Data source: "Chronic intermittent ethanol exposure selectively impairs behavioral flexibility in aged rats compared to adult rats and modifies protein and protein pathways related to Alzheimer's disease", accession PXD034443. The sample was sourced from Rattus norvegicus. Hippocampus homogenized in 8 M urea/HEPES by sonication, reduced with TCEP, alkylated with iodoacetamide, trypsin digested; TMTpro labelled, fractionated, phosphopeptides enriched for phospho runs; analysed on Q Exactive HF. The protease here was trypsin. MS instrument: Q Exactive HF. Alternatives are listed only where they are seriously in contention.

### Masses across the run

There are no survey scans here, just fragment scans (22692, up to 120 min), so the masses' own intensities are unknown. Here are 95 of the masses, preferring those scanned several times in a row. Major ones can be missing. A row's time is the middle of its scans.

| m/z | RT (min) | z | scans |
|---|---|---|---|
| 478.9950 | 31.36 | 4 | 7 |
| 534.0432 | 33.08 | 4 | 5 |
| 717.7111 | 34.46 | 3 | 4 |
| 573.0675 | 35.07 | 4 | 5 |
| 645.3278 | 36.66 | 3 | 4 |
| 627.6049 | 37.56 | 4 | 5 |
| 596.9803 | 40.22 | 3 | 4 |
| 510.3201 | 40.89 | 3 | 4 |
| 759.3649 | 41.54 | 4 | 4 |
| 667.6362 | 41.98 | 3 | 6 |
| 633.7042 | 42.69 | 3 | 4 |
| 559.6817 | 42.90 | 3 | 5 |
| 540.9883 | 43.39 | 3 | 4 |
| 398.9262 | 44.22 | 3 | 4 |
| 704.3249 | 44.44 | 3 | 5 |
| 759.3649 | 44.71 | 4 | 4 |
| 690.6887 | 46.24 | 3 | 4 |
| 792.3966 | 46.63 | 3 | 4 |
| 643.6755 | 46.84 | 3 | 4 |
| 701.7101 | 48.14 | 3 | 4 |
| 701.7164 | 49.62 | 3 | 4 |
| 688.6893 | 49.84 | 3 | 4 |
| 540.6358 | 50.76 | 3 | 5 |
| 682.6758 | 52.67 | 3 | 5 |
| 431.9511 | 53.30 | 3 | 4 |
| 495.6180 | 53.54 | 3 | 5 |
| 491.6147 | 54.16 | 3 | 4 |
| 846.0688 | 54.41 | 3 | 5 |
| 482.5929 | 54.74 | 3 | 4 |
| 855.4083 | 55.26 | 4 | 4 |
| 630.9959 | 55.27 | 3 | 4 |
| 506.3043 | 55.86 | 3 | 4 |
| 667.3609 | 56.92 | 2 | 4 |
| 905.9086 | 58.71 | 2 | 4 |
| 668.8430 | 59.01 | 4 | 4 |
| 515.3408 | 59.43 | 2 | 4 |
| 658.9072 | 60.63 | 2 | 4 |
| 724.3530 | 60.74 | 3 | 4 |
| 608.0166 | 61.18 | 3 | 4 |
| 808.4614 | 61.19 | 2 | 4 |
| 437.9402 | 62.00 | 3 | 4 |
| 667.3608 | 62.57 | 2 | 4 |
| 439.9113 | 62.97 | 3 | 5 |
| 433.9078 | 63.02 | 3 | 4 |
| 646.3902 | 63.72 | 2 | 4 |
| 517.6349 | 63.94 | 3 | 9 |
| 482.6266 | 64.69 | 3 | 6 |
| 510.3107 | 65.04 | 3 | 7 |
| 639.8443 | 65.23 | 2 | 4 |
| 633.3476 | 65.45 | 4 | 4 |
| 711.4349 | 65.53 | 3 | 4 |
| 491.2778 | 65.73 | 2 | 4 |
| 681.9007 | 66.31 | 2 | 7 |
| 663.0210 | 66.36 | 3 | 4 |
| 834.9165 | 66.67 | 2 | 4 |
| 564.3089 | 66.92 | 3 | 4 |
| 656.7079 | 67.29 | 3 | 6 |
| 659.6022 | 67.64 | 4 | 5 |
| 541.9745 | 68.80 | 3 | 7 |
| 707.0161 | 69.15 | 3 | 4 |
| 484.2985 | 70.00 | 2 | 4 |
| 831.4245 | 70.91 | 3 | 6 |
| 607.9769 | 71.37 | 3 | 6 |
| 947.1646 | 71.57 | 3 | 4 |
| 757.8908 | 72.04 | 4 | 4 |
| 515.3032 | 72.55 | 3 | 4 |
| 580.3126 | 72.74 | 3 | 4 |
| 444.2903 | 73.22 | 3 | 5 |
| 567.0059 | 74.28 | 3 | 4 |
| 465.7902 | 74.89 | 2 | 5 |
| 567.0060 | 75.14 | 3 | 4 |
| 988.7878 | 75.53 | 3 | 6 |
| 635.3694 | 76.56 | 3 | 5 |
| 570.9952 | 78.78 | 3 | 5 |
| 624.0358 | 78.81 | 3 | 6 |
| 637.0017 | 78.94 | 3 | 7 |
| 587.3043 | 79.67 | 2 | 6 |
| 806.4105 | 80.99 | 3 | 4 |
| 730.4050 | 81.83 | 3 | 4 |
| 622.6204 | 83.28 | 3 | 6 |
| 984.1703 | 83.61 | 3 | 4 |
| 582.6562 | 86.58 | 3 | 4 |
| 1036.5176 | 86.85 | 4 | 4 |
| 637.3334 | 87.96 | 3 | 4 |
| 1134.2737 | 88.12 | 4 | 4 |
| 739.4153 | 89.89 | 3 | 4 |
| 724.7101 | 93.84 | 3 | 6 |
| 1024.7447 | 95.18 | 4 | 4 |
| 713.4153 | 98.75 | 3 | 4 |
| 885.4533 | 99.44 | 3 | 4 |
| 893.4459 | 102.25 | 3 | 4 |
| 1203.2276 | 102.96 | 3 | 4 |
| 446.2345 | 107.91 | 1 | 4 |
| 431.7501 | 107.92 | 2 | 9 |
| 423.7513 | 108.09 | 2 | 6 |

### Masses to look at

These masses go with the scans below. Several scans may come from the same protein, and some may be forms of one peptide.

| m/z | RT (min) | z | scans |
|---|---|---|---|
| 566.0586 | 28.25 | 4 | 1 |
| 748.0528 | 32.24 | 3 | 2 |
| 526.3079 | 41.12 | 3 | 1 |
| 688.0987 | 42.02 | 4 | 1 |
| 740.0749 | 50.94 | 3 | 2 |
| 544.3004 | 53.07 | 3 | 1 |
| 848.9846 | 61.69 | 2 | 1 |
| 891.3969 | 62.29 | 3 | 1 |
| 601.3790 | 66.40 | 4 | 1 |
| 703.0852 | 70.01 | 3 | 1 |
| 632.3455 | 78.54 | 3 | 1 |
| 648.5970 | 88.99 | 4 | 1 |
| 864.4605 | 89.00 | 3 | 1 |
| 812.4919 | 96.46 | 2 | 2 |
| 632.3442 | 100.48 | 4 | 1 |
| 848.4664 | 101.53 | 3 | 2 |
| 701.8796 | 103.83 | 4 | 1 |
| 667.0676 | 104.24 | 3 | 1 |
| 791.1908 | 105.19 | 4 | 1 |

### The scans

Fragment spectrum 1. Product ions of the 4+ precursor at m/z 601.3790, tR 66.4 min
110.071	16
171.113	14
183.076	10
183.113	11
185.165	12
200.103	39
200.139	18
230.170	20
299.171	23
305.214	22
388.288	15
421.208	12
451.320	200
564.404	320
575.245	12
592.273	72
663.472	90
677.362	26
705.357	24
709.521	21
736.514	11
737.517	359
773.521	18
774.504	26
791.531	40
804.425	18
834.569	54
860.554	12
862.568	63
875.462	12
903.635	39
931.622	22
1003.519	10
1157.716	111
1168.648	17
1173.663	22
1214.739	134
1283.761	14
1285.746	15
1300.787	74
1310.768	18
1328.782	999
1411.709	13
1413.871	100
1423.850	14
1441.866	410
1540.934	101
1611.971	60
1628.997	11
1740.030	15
Peak assignments: 171.113 int. VA | 200.103 int. AQ | 299.171 int. VAQ | 305.214 whole tag | 421.208 int. PPPE | 451.320 y1 | 564.404 y2 | 592.273 int. PPPEGN | 663.472 y3 | 709.521 a1 | 737.517 b1 | 773.521 y4-H2O | 774.504 y4-NH3 | 791.531 y4 | 834.569 b2 | 862.568 y5 | 903.635 a3 | 931.622 b3 | 1157.716 b5 | 1214.739 b6 | 1300.787 a7 | 1310.768 b7-H2O | 1328.782 b7 | 1413.871 a8 | 1423.850 b8-H2O | 1441.866 b8 | 1540.934 b9 | 1611.971 b10 | 1740.030 b11
Best candidate: [TMTpro]-K[TMTpro]PPPEGNIVAQVIK[TMTpro] [99%]
Source protein: Solute carrier family 15 member 2 (Slc15a2, Q63424)

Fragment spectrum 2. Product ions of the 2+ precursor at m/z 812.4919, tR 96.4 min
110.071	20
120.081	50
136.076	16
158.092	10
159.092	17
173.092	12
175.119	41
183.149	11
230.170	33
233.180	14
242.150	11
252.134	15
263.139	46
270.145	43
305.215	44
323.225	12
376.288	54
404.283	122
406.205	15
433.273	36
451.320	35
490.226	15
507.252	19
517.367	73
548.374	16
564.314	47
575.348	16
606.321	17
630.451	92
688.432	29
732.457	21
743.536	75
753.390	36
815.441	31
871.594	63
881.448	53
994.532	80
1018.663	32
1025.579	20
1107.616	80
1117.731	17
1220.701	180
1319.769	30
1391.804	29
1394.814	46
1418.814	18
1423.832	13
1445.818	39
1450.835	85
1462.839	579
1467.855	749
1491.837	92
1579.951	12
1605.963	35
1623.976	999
Peak assignments: 120.081 Imm-F | 158.092 y1-NH3 | 175.119 y1 | 305.215 whole tag | 376.288 a1 | 404.283 b1 | 406.205 y4 | 490.226 y5-NH3 | 507.252 y5 | 517.367 b2 | 606.321 y6 | 630.451 b3 | 743.536 b4 | 753.390 y7 | 871.594 b5 | 881.448 y8 | 994.532 y9 | 1018.663 b6 | 1107.616 y10 | 1117.731 b7 | 1220.701 y11 | 1623.976 precursor
Best candidate: [TMTpro]-VLLLQFVTGSSR [99%]
Source protein: E3 ubiquitin-protein ligase HACE1 (Hace1, D3ZBM7)

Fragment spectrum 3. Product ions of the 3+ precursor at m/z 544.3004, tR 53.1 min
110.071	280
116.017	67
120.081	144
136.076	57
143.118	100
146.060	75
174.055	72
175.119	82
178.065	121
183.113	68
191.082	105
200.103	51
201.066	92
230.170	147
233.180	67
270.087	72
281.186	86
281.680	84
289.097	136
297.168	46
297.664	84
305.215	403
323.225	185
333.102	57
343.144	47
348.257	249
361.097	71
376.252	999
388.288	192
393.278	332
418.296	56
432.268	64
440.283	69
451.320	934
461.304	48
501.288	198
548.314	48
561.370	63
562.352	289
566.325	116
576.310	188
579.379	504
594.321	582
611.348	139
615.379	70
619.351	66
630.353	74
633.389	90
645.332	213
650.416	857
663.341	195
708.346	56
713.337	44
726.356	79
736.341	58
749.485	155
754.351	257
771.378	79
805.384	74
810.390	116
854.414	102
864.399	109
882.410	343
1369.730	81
Peak assignments: 200.103 int. AQ | 281.680 y2-NH3++ | 289.097 int. C[Carbamidomethyl]Q | 305.215 whole tag | 348.257 a1 | 376.252 b1 | 451.320 y1 | 561.370 y2-H2O | 562.352 y2-NH3 | 566.325 a2 | 576.310 b2-H2O | 579.379 y2 | 594.321 b2 | 633.389 y3-NH3 | 650.416 y3 | 726.356 a3 | 736.341 b3-H2O | 749.485 y4 | 754.351 b3 | 854.414 a4 | 864.399 b4-H2O | 882.410 b4
Best candidate: [TMTpro]-AW[Dioxidation]C[Carbamidomethyl]QVAQK[TMTpro] [90%]
Source protein: Glutamate decarboxylase 2 (Gad2, Q05683)

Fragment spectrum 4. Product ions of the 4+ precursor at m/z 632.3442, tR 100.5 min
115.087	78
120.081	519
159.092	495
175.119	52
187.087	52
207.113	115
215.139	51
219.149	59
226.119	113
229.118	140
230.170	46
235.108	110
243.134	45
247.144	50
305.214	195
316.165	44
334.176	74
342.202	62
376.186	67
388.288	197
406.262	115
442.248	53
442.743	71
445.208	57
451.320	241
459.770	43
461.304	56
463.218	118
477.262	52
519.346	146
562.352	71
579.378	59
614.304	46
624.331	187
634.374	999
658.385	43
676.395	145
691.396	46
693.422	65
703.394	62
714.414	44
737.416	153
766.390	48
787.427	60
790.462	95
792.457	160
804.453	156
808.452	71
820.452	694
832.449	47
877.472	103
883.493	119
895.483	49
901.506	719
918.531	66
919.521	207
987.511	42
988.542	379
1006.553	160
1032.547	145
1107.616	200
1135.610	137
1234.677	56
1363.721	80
Peak assignments: none made
Best candidate: not identified

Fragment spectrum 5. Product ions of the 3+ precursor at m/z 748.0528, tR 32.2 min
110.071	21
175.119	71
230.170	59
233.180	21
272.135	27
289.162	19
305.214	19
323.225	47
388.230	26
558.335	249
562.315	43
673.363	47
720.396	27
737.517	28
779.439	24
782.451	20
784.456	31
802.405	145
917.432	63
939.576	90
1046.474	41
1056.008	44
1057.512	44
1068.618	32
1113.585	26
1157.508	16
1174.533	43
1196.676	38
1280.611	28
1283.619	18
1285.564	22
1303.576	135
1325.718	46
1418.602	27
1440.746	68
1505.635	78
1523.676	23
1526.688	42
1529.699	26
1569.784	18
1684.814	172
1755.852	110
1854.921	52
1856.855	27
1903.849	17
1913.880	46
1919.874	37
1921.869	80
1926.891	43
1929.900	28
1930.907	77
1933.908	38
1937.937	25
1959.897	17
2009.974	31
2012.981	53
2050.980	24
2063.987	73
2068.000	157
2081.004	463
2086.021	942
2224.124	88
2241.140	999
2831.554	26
Peak assignments: 175.119 y1 | 272.135 y2-NH3 | 289.162 y2 | 305.214 whole tag | 388.230 y3 | 558.335 y5 | 673.363 y6 | 737.517 b1 | 802.405 y7 | 917.432 y8 | 939.576 b3 | 1046.474 y9 | 1068.618 b4 | 1157.508 y10-NH3 | 1174.533 y10 | 1196.676 b5 | 1285.564 y11-H2O | 1303.576 y11 | 1325.718 b6 | 1418.602 y12 | 1440.746 b7 | 1505.635 y13 | 1569.784 b8 | 1684.814 b9 | 1755.852 b10 | 1854.921 b11
Best candidate: [TMTpro]-K[TMTpro]SDEQEDEDAVVNR [99%]
Source protein: Limb development membrane protein 1 (Lmbr1, A0A0G2K4B6)

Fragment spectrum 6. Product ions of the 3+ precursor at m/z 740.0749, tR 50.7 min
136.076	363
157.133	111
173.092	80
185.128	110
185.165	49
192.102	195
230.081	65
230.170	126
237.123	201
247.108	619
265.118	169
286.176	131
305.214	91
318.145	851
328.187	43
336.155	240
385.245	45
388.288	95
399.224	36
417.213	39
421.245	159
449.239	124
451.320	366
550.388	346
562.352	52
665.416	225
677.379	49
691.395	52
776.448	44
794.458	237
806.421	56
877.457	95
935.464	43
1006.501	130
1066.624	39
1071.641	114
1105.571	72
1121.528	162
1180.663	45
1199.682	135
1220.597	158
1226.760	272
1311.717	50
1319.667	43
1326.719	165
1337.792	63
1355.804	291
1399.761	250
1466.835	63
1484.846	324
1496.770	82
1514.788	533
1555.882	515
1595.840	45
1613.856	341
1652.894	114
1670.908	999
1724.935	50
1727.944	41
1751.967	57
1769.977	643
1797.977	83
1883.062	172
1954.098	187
Peak assignments: 136.076 Imm-Y | 157.133 int. AL-CO | 173.092 int. TA | 185.128 int. AL | 237.123 a2 | 247.108 b2-H2O | 265.118 b2 | 286.176 int. TAL | 305.214 whole tag | 318.145 b3-H2O | 328.187 int. LVD | 336.155 b3 | 385.245 int. TALV | 399.224 int. ALVD | 421.245 a4 | 449.239 b4 | 451.320 y1 | 550.388 y2 | 562.352 int. EK[TMTpro] | 665.416 y3 | 677.379 int. K[TMTpro]ED | 691.395 int. EEK[TMTpro] | 776.448 y4-H2O | 794.458 y4 | 806.421 int. EK[TMTpro]ED | 1226.760 y5 | 1337.792 y6-H2O | 1355.804 y6 | 1466.835 y7-H2O | 1484.846 y7 | 1555.882 y8 | 1652.894 y9-H2O | 1670.908 y9 | 1751.967 y10-H2O | 1769.977 y10 | 1883.062 y11 | 1954.098 y12
Best candidate: YTALVDAEEK[TMTpro]EDVK[TMTpro] [99%]
Source protein: ATP synthase peripheral stalk subunit d, mitochondrial (Atp5pd, P31399)

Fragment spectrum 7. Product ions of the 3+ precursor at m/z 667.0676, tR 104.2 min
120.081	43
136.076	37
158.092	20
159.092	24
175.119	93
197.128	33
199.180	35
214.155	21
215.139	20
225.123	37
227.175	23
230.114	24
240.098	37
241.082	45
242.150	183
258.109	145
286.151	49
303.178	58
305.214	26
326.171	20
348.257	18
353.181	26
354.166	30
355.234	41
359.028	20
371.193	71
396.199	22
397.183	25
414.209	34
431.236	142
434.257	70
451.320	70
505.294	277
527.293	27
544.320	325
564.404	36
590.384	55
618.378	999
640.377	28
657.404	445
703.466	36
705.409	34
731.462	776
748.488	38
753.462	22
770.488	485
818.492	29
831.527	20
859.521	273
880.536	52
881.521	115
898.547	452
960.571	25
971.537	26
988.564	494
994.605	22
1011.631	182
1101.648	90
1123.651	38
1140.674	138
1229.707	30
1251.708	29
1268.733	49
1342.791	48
Peak assignments: 158.092 y1-NH3 | 175.119 y1 | 199.180 int. LL-CO | 214.155 int. LQ-CO | 227.175 int. LL | 230.114 int. QE-CO | 240.098 int. QE-H2O | 242.150 int. LQ | 258.109 int. QE | 286.151 y2-NH3 | 303.178 y2 | 305.214 whole tag | 353.181 int. LQE-H2O | 355.234 int. LLQ | 371.193 int. LQE | 414.209 y3-NH3 | 431.236 y3 | 434.257 b1 | 505.294 b2 | 527.293 y4-NH3 | 544.320 y4 | 590.384 a3 | 618.378 b3 | 640.377 y5-NH3 | 657.404 y5 | 703.466 a4 | 731.462 b4 | 753.462 y6-NH3 | 770.488 y6 | 831.527 a5 | 859.521 b5 | 881.521 y7-NH3 | 898.547 y7 | 960.571 a6 | 971.537 b6-NH3 | 988.564 b6 | 994.605 y8-NH3 | 1011.631 y8 | 1101.648 b7 | 1123.651 y9-NH3 | 1140.674 y9 | 1229.707 b8 | 1251.708 y10-NH3 | 1268.733 y10 | 1342.791 b9
Best candidate: [TMTpro]-EALLQELQLIIQQR [99%]
Source protein: WWC family member 3 (Wwc3, M0R8P6)

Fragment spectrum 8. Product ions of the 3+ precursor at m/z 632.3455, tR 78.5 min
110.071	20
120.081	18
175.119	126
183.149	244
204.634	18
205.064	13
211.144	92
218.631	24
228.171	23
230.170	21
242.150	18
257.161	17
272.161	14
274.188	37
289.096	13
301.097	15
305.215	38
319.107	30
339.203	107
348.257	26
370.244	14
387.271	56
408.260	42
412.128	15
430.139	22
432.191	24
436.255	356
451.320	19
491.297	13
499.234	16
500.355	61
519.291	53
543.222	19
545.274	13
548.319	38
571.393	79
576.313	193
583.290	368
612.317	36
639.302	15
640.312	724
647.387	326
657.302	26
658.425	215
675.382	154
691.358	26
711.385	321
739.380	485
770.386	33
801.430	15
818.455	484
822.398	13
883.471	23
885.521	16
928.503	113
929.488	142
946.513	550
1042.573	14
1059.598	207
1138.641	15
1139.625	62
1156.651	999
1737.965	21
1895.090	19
Peak assignments: 175.119 y1 | 183.149 int. PL-CO | 205.064 int. M[Oxidation]G | 211.144 int. PL | 242.150 int. LQ | 257.161 y2-NH3 | 272.161 int. SAL | 274.188 y2 | 289.096 int. QC[Carbamidomethyl] | 301.097 int. C[Carbamidomethyl]SA-H2O | 305.215 whole tag | 319.107 int. C[Carbamidomethyl]SA | 339.203 int. PLQ | 370.244 y3-NH3 | 387.271 y3 | 408.260 a1 | 432.191 int. C[Carbamidomethyl]SAL | 436.255 b1 | 499.234 int. PLQC[Carbamidomethyl] | 500.355 y4 | 519.291 b2-CH4SO | 571.393 y5 | 576.313 b3-CH4SO | 583.290 b2 | 612.317 a3 | 640.312 b3 | 657.302 int. PLQC[Carbamidomethyl]SA | 658.425 y6 | 675.382 b4-CH4SO | 711.385 a4 | 739.380 b4 | 801.430 y7-NH3 | 818.455 y7 | 885.521 b6-CH4SO | 928.503 y8-H2O | 929.488 y8-NH3 | 946.513 y8 | 1042.573 y9-NH3 | 1059.598 y9 | 1138.641 y10-H2O | 1139.625 y10-NH3 | 1156.651 y10
Best candidate: [TMTpro]-MM[Oxidation]GVPLQC[Carbamidomethyl]SALLVR [98%]
Source protein: Glutamate decarboxylase 2 (Gad2, Q05683)

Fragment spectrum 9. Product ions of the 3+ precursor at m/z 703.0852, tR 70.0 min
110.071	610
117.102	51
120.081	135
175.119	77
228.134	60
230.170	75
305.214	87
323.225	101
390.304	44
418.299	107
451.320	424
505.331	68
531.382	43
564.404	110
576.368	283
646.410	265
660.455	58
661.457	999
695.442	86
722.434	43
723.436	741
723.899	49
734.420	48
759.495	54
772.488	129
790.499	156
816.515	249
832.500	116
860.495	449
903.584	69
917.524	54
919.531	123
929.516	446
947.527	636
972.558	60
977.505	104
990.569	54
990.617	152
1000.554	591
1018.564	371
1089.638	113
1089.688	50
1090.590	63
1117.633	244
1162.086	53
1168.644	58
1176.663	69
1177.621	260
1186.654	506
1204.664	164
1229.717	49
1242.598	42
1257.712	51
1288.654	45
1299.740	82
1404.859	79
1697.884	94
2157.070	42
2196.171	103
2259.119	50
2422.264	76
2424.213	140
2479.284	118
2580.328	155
Peak assignments: 110.071 Imm-H | 120.081 Imm-F | 305.214 whole tag | 451.320 y1 | 505.331 b2 | 564.404 y2 | 576.368 b3 | 661.457 y3 | 695.442 a4 | 723.436 b4 | 723.899 b11++ | 772.488 y4-H2O | 790.499 y4 | 832.500 a5 | 860.495 b5 | 903.584 y5 | 919.531 a6 | 929.516 b6-H2O | 947.527 b6 | 990.569 a7 | 990.617 y6 | 1000.554 b7-H2O | 1018.564 b7 | 1089.638 a8 | 1089.688 y7 | 1117.633 b8 | 1176.663 a9 | 1186.654 b9-H2O | 1204.664 b9 | 1299.740 b10-H2O
Best candidate: [TMTpro]-SIAFHSAVSLEPIK[TMTpro] [98%]
Source protein: Serine-threonine kinase receptor-associated protein (Strap, Q5XIG8)

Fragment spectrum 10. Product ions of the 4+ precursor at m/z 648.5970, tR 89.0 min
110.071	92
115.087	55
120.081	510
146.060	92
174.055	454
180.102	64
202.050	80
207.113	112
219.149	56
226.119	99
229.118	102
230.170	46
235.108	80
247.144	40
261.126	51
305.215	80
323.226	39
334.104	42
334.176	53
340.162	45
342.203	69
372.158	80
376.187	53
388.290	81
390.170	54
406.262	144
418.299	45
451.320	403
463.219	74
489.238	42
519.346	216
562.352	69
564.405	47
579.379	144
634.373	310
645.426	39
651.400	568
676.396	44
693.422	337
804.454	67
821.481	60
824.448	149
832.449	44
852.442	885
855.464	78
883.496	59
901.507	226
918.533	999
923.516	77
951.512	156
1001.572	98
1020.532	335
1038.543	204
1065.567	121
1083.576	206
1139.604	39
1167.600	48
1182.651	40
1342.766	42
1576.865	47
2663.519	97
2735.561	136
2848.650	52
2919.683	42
Peak assignments: 120.081 Imm-F | 207.113 int. SF-CO | 219.149 int. FV-CO | 226.119 int. PQ | 229.118 int. ID | 235.108 int. SF | 247.144 int. FV | 261.126 int. IM[Oxidation] | 305.215 whole tag | 334.104 int. DW[Dioxidation] | 334.176 int. VSF | 340.162 int. PQN | 342.203 int. VEI | 372.158 int. EIM[Oxidation]-H2O | 376.187 int. FVE | 390.170 int. EIM[Oxidation] | 406.262 b1 | 451.320 y1 | 463.219 int. SFVE | 489.238 int. VEIM[Oxidation] | 519.346 b2 | 562.352 y2-NH3 | 579.379 y2 | 634.373 b3 | 676.396 y3-NH3 | 693.422 y3 | 804.454 y4-NH3 | 821.481 y4 | 824.448 a4 | 852.442 b4 | 901.507 y5-NH3 | 918.533 y5 | 923.516 a5 | 951.512 b5 | 1001.572 y6-CH4SO | 1020.532 b6-H2O | 1038.543 b6 | 1065.567 y6 | 1167.600 b7-H2O | 1342.766 y9-CH4SO | 1576.865 y11-CH4SO
Best candidate: [TMTpro]-TIDW[Dioxidation]VSFVEIM[Oxidation]PQNQK[TMTpro] [90%]
Source protein: ATP synthase peripheral stalk subunit d, mitochondrial (Atp5pd, P31399)

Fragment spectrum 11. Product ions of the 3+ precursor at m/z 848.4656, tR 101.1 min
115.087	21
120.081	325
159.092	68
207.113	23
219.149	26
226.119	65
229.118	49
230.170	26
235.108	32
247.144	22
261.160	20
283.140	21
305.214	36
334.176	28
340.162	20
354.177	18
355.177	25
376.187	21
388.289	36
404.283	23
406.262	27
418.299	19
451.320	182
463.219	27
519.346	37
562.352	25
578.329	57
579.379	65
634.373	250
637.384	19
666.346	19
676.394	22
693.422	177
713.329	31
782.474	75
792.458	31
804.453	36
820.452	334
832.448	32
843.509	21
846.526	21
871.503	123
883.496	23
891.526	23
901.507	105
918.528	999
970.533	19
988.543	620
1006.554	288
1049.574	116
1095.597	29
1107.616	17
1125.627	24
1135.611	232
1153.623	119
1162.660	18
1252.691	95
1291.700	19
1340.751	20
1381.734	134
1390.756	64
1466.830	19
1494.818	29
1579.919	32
Relative to scan 10, the neutral mass is about 47.98 Da lighter. Recurring here: that scan's b1, b2, b3, y1, y2, y3 and y5.
Peak assignments: 120.081 Imm-F | 159.092 Imm-W | 207.113 int. SF-CO | 219.149 int. FV-CO | 226.119 int. PQ | 229.118 int. ID | 235.108 int. SF | 247.144 int. FV | 305.214 whole tag | 334.176 int. VSF | 340.162 int. PQN | 376.187 int. FVE | 406.262 b1 | 451.320 y1 | 463.219 int. SFVE | 519.346 b2 | 562.352 y2-NH3 | 579.379 y2 | 634.373 b3 | 676.394 y3-NH3 | 693.422 y3 | 792.458 a4 | 804.453 y4-NH3 | 820.452 b4 | 901.507 b5-H2O | 918.528 y5 | 988.543 b6-H2O | 1006.554 b6 | 1049.574 y6 | 1125.627 a7 | 1135.611 b7-H2O | 1153.623 b7 | 1162.660 y7 | 1252.691 b8 | 1291.700 y8 | 1381.734 b9 | 1466.830 a10 | 1494.818 b10
Best candidate: [TMTpro]-TIDWVSFVEIMPQNQK[TMTpro] [99%]
Source protein: ATP synthase peripheral stalk subunit d, mitochondrial (Atp5pd, P31399)

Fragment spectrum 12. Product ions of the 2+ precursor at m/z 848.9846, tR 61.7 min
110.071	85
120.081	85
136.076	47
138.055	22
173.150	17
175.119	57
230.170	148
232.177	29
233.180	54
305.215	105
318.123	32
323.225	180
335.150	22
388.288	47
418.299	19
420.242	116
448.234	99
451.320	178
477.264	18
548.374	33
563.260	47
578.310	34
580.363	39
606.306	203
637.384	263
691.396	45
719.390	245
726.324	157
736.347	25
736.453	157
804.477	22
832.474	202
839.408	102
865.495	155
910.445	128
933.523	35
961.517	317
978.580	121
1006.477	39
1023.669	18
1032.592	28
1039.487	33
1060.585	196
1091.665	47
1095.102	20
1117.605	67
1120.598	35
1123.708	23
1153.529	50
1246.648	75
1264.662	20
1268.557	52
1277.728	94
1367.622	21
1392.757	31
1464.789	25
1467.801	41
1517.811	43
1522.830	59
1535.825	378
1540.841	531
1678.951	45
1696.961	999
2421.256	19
Peak assignments: 305.215 whole tag | 420.242 b1 | 451.320 y1 | 477.264 b2 | 578.310 a3 | 580.363 y2 | 606.306 b3 | 637.384 y3 | 691.396 a4 | 719.390 b4 | 736.453 y4 | 804.477 a5 | 832.474 b5 | 865.495 y5 | 933.523 a6 | 961.517 b6 | 978.580 y6 | 1032.592 a7 | 1060.585 b7 | 1091.665 y7 | 1117.605 b8 | 1246.648 b9 | 1277.728 y9 | 1696.961 precursor
Best candidate: [TMTpro]-DGEIIEVGEK[TMTpro] [99%]
Source protein: EMAP like 6 (Eml6, A0ABK0LRF1)

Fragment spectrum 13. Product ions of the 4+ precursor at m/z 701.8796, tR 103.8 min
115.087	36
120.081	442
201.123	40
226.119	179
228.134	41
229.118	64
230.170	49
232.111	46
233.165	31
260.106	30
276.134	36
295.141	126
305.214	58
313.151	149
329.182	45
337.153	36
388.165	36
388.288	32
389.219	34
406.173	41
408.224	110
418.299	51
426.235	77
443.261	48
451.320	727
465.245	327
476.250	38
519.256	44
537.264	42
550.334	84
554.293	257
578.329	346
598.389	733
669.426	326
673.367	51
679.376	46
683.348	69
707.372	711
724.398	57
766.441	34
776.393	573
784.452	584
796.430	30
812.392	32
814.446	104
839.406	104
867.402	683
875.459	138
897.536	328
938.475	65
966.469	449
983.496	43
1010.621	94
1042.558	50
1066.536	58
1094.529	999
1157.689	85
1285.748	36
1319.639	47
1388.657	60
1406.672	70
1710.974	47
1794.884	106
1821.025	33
Peak assignments: 120.081 Imm-F | 201.123 int. SL | 226.119 int. QP | 228.134 int. VQ | 229.118 int. ID | 232.111 int. C[Carbamidomethyl]V-CO | 260.106 int. C[Carbamidomethyl]V | 276.134 int. QF | 295.141 int. PQS-H2O | 305.214 whole tag | 313.151 int. PQS | 329.182 int. QSL | 388.165 int. C[Carbamidomethyl]VQ | 389.219 int. LQF | 426.235 int. PQSL | 451.320 y1 | 465.245 b1 | 476.250 int. SLQF | 550.334 a2 | 554.293 int. PQSLQ | 578.329 b2 | 598.389 y2 | 669.426 y3 | 679.376 a3 | 707.372 b3 | 766.441 y4-H2O | 784.452 y4 | 839.406 a4 | 867.402 b4 | 897.536 y5 | 938.475 a5 | 966.469 b5 | 1010.621 y6 | 1066.536 a6 | 1094.529 b6 | 1157.689 y7 | 1285.748 y8 | 1319.639 b8 | 1388.657 b9-H2O | 1406.672 b9 | 1710.974 y12 | 1794.884 b12 | 1821.025 y13-H2O
Best candidate: [TMTpro]-C[Carbamidomethyl]IEC[Carbamidomethyl]VQPQSLQFIIDAFK[TMTpro] [99%]
Source protein: Pumilio homolog 1 (Pum1, A6ISP6)

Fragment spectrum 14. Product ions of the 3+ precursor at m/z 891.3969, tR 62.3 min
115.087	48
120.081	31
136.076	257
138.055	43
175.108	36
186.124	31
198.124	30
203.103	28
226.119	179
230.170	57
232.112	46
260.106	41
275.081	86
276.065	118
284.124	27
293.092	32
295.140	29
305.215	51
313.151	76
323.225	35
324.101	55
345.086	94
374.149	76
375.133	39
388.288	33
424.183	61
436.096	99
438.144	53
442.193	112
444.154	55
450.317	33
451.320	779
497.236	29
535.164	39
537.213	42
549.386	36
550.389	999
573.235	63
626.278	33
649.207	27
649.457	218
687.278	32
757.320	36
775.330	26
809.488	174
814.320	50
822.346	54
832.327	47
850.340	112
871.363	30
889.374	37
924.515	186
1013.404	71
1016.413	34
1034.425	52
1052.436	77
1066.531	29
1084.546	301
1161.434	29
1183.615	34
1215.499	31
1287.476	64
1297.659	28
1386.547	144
Peak assignments: 136.076 Imm-Y | 175.108 a2 | 198.124 int. PQ-CO | 203.103 b2 | 226.119 int. PQ | 232.112 int. VC[Carbamidomethyl]-CO | 260.106 int. VC[Carbamidomethyl] | 275.081 int. C[Carbamidomethyl]N | 276.065 int. C[Carbamidomethyl]D | 295.140 int. PQS-H2O | 305.215 whole tag | 313.151 int. PQS | 324.101 int. YC[Carbamidomethyl] | 374.149 int. C[Carbamidomethyl]NV | 375.133 int. VC[Carbamidomethyl]D | 436.096 int. C[Carbamidomethyl]DC[Carbamidomethyl] | 438.144 int. YC[Carbamidomethyl]N | 442.193 int. PQSE | 451.320 y1 | 497.236 b5-H2O | 535.164 int. VC[Carbamidomethyl]DC[Carbamidomethyl] | 537.213 int. YC[Carbamidomethyl]NV | 550.389 y2 | 573.235 int. PQSEM | 626.278 b6-H2O | 649.457 y3 | 757.320 b7-H2O | 775.330 b7 | 809.488 y4 | 871.363 b9-H2O | 889.374 b9 | 924.515 y5 | 1034.425 b10-H2O | 1052.436 b10 | 1066.531 y6-H2O | 1084.546 y6 | 1183.615 y7 | 1215.499 b11 | 1297.659 y8
Best candidate: TTPQSEMGGYYC[Carbamidomethyl]NVC[Carbamidomethyl]DC[Carbamidomethyl]VVK[TMTpro] [99%]
Source protein: Zinc finger matrin-type protein 2 (Zmat2, A6J341)

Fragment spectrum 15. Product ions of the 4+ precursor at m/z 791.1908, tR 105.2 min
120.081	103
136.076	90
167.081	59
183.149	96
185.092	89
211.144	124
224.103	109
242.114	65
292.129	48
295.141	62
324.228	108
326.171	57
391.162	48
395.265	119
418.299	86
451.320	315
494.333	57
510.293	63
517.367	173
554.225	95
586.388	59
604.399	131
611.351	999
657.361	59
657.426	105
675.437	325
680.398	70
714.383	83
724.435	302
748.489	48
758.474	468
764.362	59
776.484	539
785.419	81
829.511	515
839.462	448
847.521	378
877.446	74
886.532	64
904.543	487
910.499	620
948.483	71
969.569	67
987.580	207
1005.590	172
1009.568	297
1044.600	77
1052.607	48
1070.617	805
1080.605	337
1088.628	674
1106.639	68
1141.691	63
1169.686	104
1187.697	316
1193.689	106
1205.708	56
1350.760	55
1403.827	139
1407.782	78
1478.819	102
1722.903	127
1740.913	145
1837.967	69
Peak assignments: 120.081 Imm-F | 136.076 Imm-Y | 183.149 int. PL-CO | 211.144 int. PL | 292.129 int. YGA | 324.228 int. PLL | 326.171 int. DPL | 391.162 int. GAFD | 395.265 int. PLLA | 418.299 b1 | 451.320 y1 | 494.333 int. PLLAV | 517.367 b2 | 586.388 b3-H2O | 604.399 b3 | 611.351 y2 | 657.426 b4-H2O | 675.437 b4 | 724.435 y3 | 748.489 a5 | 758.474 b5-H2O | 776.484 b5 | 829.511 b6-H2O | 839.462 y4 | 847.521 b6 | 886.532 b7-H2O | 904.543 b7 | 910.499 y5 | 987.580 b8-H2O | 1005.590 b8 | 1009.568 y6 | 1080.605 y7 | 1088.628 b9-H2O | 1106.639 b9 | 1187.697 b10-H2O | 1193.689 y8 | 1205.708 b10 | 1350.760 b11-H2O | 1403.827 y10 | 1407.782 b12-H2O | 1478.819 b13-H2O | 1740.913 b15-H2O | 1837.967 b16-H2O
Best candidate: [TMTpro]-LVSATAGTTVYGAFDPLLAVADIC[Carbamidomethyl]K[TMTpro] [99%]
Source protein: Glutamate decarboxylase 2 (Gad2, Q05683)

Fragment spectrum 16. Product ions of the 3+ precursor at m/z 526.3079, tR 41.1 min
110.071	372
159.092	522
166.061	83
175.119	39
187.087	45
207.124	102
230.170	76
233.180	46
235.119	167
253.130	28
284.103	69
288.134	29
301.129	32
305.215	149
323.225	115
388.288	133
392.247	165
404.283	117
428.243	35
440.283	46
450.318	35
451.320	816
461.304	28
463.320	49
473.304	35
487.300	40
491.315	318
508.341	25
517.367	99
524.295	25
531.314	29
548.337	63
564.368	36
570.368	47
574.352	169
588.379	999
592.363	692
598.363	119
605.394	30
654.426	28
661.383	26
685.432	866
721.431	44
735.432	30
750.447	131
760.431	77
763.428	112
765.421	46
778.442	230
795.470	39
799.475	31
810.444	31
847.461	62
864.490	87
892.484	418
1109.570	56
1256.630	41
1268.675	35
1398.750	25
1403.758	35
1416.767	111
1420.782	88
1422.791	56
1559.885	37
Peak assignments: 110.071 Imm-H | 159.092 Imm-W | 207.124 int. PH-CO | 235.119 int. PH | 288.134 int. TW | 301.129 int. WN | 305.215 whole tag | 392.247 b1 | 451.320 y1 | 463.320 a2 | 473.304 b2-H2O | 491.315 b2 | 564.368 a3 | 570.368 y2-H2O | 574.352 b3-H2O | 588.379 y2 | 592.363 b3 | 685.432 y3 | 750.447 a4 | 760.431 b4-H2O | 778.442 b4 | 799.475 y4 | 864.490 a5 | 892.484 b5 | 1109.570 b7-NH3
Best candidate: [TMTpro]-SVTWNPHK[TMTpro] [99%]
Source protein: Glutamate decarboxylase 2 (Gad2, Q05683) (or a close relative)

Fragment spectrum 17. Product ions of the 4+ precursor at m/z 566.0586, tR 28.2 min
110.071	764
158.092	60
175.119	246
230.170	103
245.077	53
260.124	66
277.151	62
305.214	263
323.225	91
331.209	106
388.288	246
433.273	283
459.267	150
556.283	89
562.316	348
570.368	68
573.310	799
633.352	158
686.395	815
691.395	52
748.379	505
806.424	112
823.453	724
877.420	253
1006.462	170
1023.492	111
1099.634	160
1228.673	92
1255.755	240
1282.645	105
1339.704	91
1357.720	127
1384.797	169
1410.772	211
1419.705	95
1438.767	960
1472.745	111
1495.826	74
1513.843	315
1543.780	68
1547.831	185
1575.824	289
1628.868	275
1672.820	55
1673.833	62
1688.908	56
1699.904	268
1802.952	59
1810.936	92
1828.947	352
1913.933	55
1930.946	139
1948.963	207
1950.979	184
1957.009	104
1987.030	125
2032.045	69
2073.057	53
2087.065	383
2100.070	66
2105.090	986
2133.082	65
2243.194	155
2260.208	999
Peak assignments: 110.071 Imm-H | 158.092 y1-NH3 | 175.119 y1 | 245.077 int. DE | 305.214 whole tag | 331.209 y3 | 433.273 b1 | 459.267 y4 | 556.283 y5-NH3 | 562.316 b2 | 570.368 int. K[TMTpro]H | 573.310 y5 | 633.352 b3 | 686.395 y6 | 691.395 int. EEK[TMTpro] | 748.379 b4 | 806.424 y7-NH3 | 823.453 y7 | 877.420 b5 | 1006.462 b6 | 1255.755 y8 | 1384.797 y9 | 1410.772 a7 | 1438.767 b7 | 1495.826 y10-H2O | 1513.843 y10 | 1547.831 a8 | 1575.824 b8 | 1628.868 y11 | 1688.908 b9 | 1699.904 y12 | 1802.952 b10 | 1810.936 y13-H2O | 1828.947 y13
Best candidate: [TMTpro]-QEADEEK[TMTpro]HLNQGVR [99%]
Source protein: receptor protein-tyrosine kinase (Epha4, D3ZZK3)

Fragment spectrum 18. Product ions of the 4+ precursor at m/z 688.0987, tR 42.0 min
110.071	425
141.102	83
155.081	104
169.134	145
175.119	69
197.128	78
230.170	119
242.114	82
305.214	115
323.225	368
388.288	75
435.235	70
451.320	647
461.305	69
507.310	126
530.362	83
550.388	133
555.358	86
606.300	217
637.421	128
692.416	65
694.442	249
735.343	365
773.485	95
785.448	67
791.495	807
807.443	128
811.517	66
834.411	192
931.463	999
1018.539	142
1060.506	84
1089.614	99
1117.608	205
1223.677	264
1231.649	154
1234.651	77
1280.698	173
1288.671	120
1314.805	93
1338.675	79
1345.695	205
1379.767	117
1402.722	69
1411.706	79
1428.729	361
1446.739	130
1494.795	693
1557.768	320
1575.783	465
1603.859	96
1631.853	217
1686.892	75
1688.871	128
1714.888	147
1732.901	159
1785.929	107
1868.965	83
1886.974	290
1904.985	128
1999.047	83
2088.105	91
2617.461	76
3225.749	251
Peak assignments: 110.071 Imm-H | 169.134 int. PV-CO | 175.119 y1 | 197.128 int. PV | 305.214 whole tag | 435.235 y3 | 555.358 b2 | 606.300 y5 | 692.416 b3 | 735.343 y6 | 807.443 b4 | 834.411 y7 | 931.463 y8 | 1018.539 b6 | 1060.506 y9 | 1089.614 a7 | 1117.608 b7 | 1231.649 b8 | 1288.671 b9 | 1345.695 b10 | 1428.729 b11-H2O | 1446.739 b11 | 1557.768 b12-H2O | 1575.783 b12 | 1688.871 b13
Best candidate: [TMTpro]-LHHDPNVNGGTELEPVEGNPYR picked at isotope +1 [99%]
Source protein: Nuclear pore complex protein Nup107 (Nup107, P52590)

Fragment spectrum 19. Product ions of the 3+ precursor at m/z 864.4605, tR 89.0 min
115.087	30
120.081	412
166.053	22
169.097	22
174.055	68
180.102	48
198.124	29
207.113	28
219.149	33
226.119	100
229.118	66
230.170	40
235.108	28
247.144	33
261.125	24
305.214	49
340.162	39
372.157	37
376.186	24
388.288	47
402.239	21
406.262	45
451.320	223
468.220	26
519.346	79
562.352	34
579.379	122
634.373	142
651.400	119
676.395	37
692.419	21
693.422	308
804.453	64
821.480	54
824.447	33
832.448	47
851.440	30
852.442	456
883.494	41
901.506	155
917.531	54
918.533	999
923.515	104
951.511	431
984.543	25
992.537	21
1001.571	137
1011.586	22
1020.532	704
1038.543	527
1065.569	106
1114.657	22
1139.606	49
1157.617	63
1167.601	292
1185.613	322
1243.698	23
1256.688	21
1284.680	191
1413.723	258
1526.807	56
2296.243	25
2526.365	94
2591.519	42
The same neutral mass as scan 10, at another charge and at about the same time. Shared peaks include that scan's b5, b6, y1, y2, y3, y4, y5 and y6.
Peak assignments: 120.081 Imm-F | 198.124 int. PQ-CO | 207.113 int. SF-CO | 219.149 int. FV-CO | 226.119 int. PQ | 229.118 int. ID | 235.108 int. SF | 247.144 int. FV | 261.125 int. IM[Oxidation] | 305.214 whole tag | 340.162 int. PQN | 376.186 int. FVE | 406.262 b1 | 451.320 y1 | 468.220 int. PQNQ | 519.346 b2 | 562.352 y2-NH3 | 579.379 y2 | 634.373 b3 | 676.395 y3-NH3 | 693.422 y3 | 804.453 y4-NH3 | 821.480 y4 | 824.447 a4 | 852.442 b4 | 901.506 y5-NH3 | 918.533 y5 | 923.515 a5 | 951.511 b5 | 1001.571 y6-CH4SO | 1020.532 b6-H2O | 1038.543 b6 | 1065.569 y6 | 1114.657 y7-CH4SO | 1157.617 a7 | 1167.601 b7-H2O | 1185.613 b7 | 1243.698 y8-CH4SO | 1256.688 a8 | 1284.680 b8 | 1413.723 b9 | 1526.807 b10
Best candidate: [TMTpro]-TIDW[Dioxidation]VSFVEIM[Oxidation]PQNQK[TMTpro] [90%]
Source protein: ATP synthase peripheral stalk subunit d, mitochondrial (Atp5pd, P31399)

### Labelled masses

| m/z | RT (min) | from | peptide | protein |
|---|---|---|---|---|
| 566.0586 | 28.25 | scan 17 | [TMTpro]-QEADEEK[TMTpro]HLNQGVR | Epha4 |
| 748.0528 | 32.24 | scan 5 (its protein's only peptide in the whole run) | [TMTpro]-K[TMTpro]SDEQEDEDAVVNR | Lmbr1 (rests on one peptide) |
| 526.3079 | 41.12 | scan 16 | [TMTpro]-SVTWNPHK[TMTpro] | Gad2 (or a close relative) |
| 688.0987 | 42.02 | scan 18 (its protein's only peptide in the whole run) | [TMTpro]-LHHDPNVNGGTELEPVEGNPYR picked at isotope +1 | Nup107 (rests on one peptide) |
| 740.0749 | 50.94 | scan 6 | YTALVDAEEK[TMTpro]EDVK[TMTpro] | Atp5pd |
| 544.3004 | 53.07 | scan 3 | [TMTpro]-AW[Dioxidation]C[Carbamidomethyl]QVAQK[TMTpro] | Gad2 |
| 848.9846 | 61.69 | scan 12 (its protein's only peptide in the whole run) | [TMTpro]-DGEIIEVGEK[TMTpro] | Eml6 (rests on one peptide) |
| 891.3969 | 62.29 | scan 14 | TTPQSEMGGYYC[Carbamidomethyl]NVC[Carbamidomethyl]DC[Carbamidomethyl]VVK[TMTpro] | Zmat2 |
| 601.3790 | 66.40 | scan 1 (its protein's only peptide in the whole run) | [TMTpro]-K[TMTpro]PPPEGNIVAQVIK[TMTpro] | Slc15a2 (rests on one peptide) |
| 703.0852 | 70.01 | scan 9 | [TMTpro]-SIAFHSAVSLEPIK[TMTpro] | Strap |
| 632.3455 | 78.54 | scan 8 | [TMTpro]-MM[Oxidation]GVPLQC[Carbamidomethyl]SALLVR | Gad2 |
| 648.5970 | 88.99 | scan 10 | [TMTpro]-TIDW[Dioxidation]VSFVEIM[Oxidation]PQNQK[TMTpro] | Atp5pd |
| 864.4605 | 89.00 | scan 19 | [TMTpro]-TIDW[Dioxidation]VSFVEIM[Oxidation]PQNQK[TMTpro] | Atp5pd |
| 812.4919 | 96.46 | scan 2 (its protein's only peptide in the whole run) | [TMTpro]-VLLLQFVTGSSR | Hace1 (rests on one peptide) |
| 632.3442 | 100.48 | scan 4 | unassigned | - |
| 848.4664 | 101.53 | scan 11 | [TMTpro]-TIDWVSFVEIMPQNQK[TMTpro] | Atp5pd |
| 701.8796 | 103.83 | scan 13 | [TMTpro]-C[Carbamidomethyl]IEC[Carbamidomethyl]VQPQSLQFIIDAFK[TMTpro] | Pum1 |
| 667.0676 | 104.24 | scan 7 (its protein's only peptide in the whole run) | [TMTpro]-EALLQELQLIIQQR | Wwc3 (rests on one peptide) |
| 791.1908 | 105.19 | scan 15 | [TMTpro]-LVSATAGTTVYGAFDPLLAVADIC[Carbamidomethyl]K[TMTpro] | Gad2 |

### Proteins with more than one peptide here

- Scans 3, 8, 15 and 16: 4 peptides of Glutamate decarboxylase 2 (Gad2, Q05683). These scans cover residues 28-35, 331-355 and 389-410 of its 585 residues. 1 of the peptides could also come from a close relative.
- Scans 6, 10, 11 and 19: 2 peptides of ATP synthase peripheral stalk subunit d, mitochondrial (Atp5pd, P31399). These scans cover residues 10-25 and 86-99 of its 161 residues.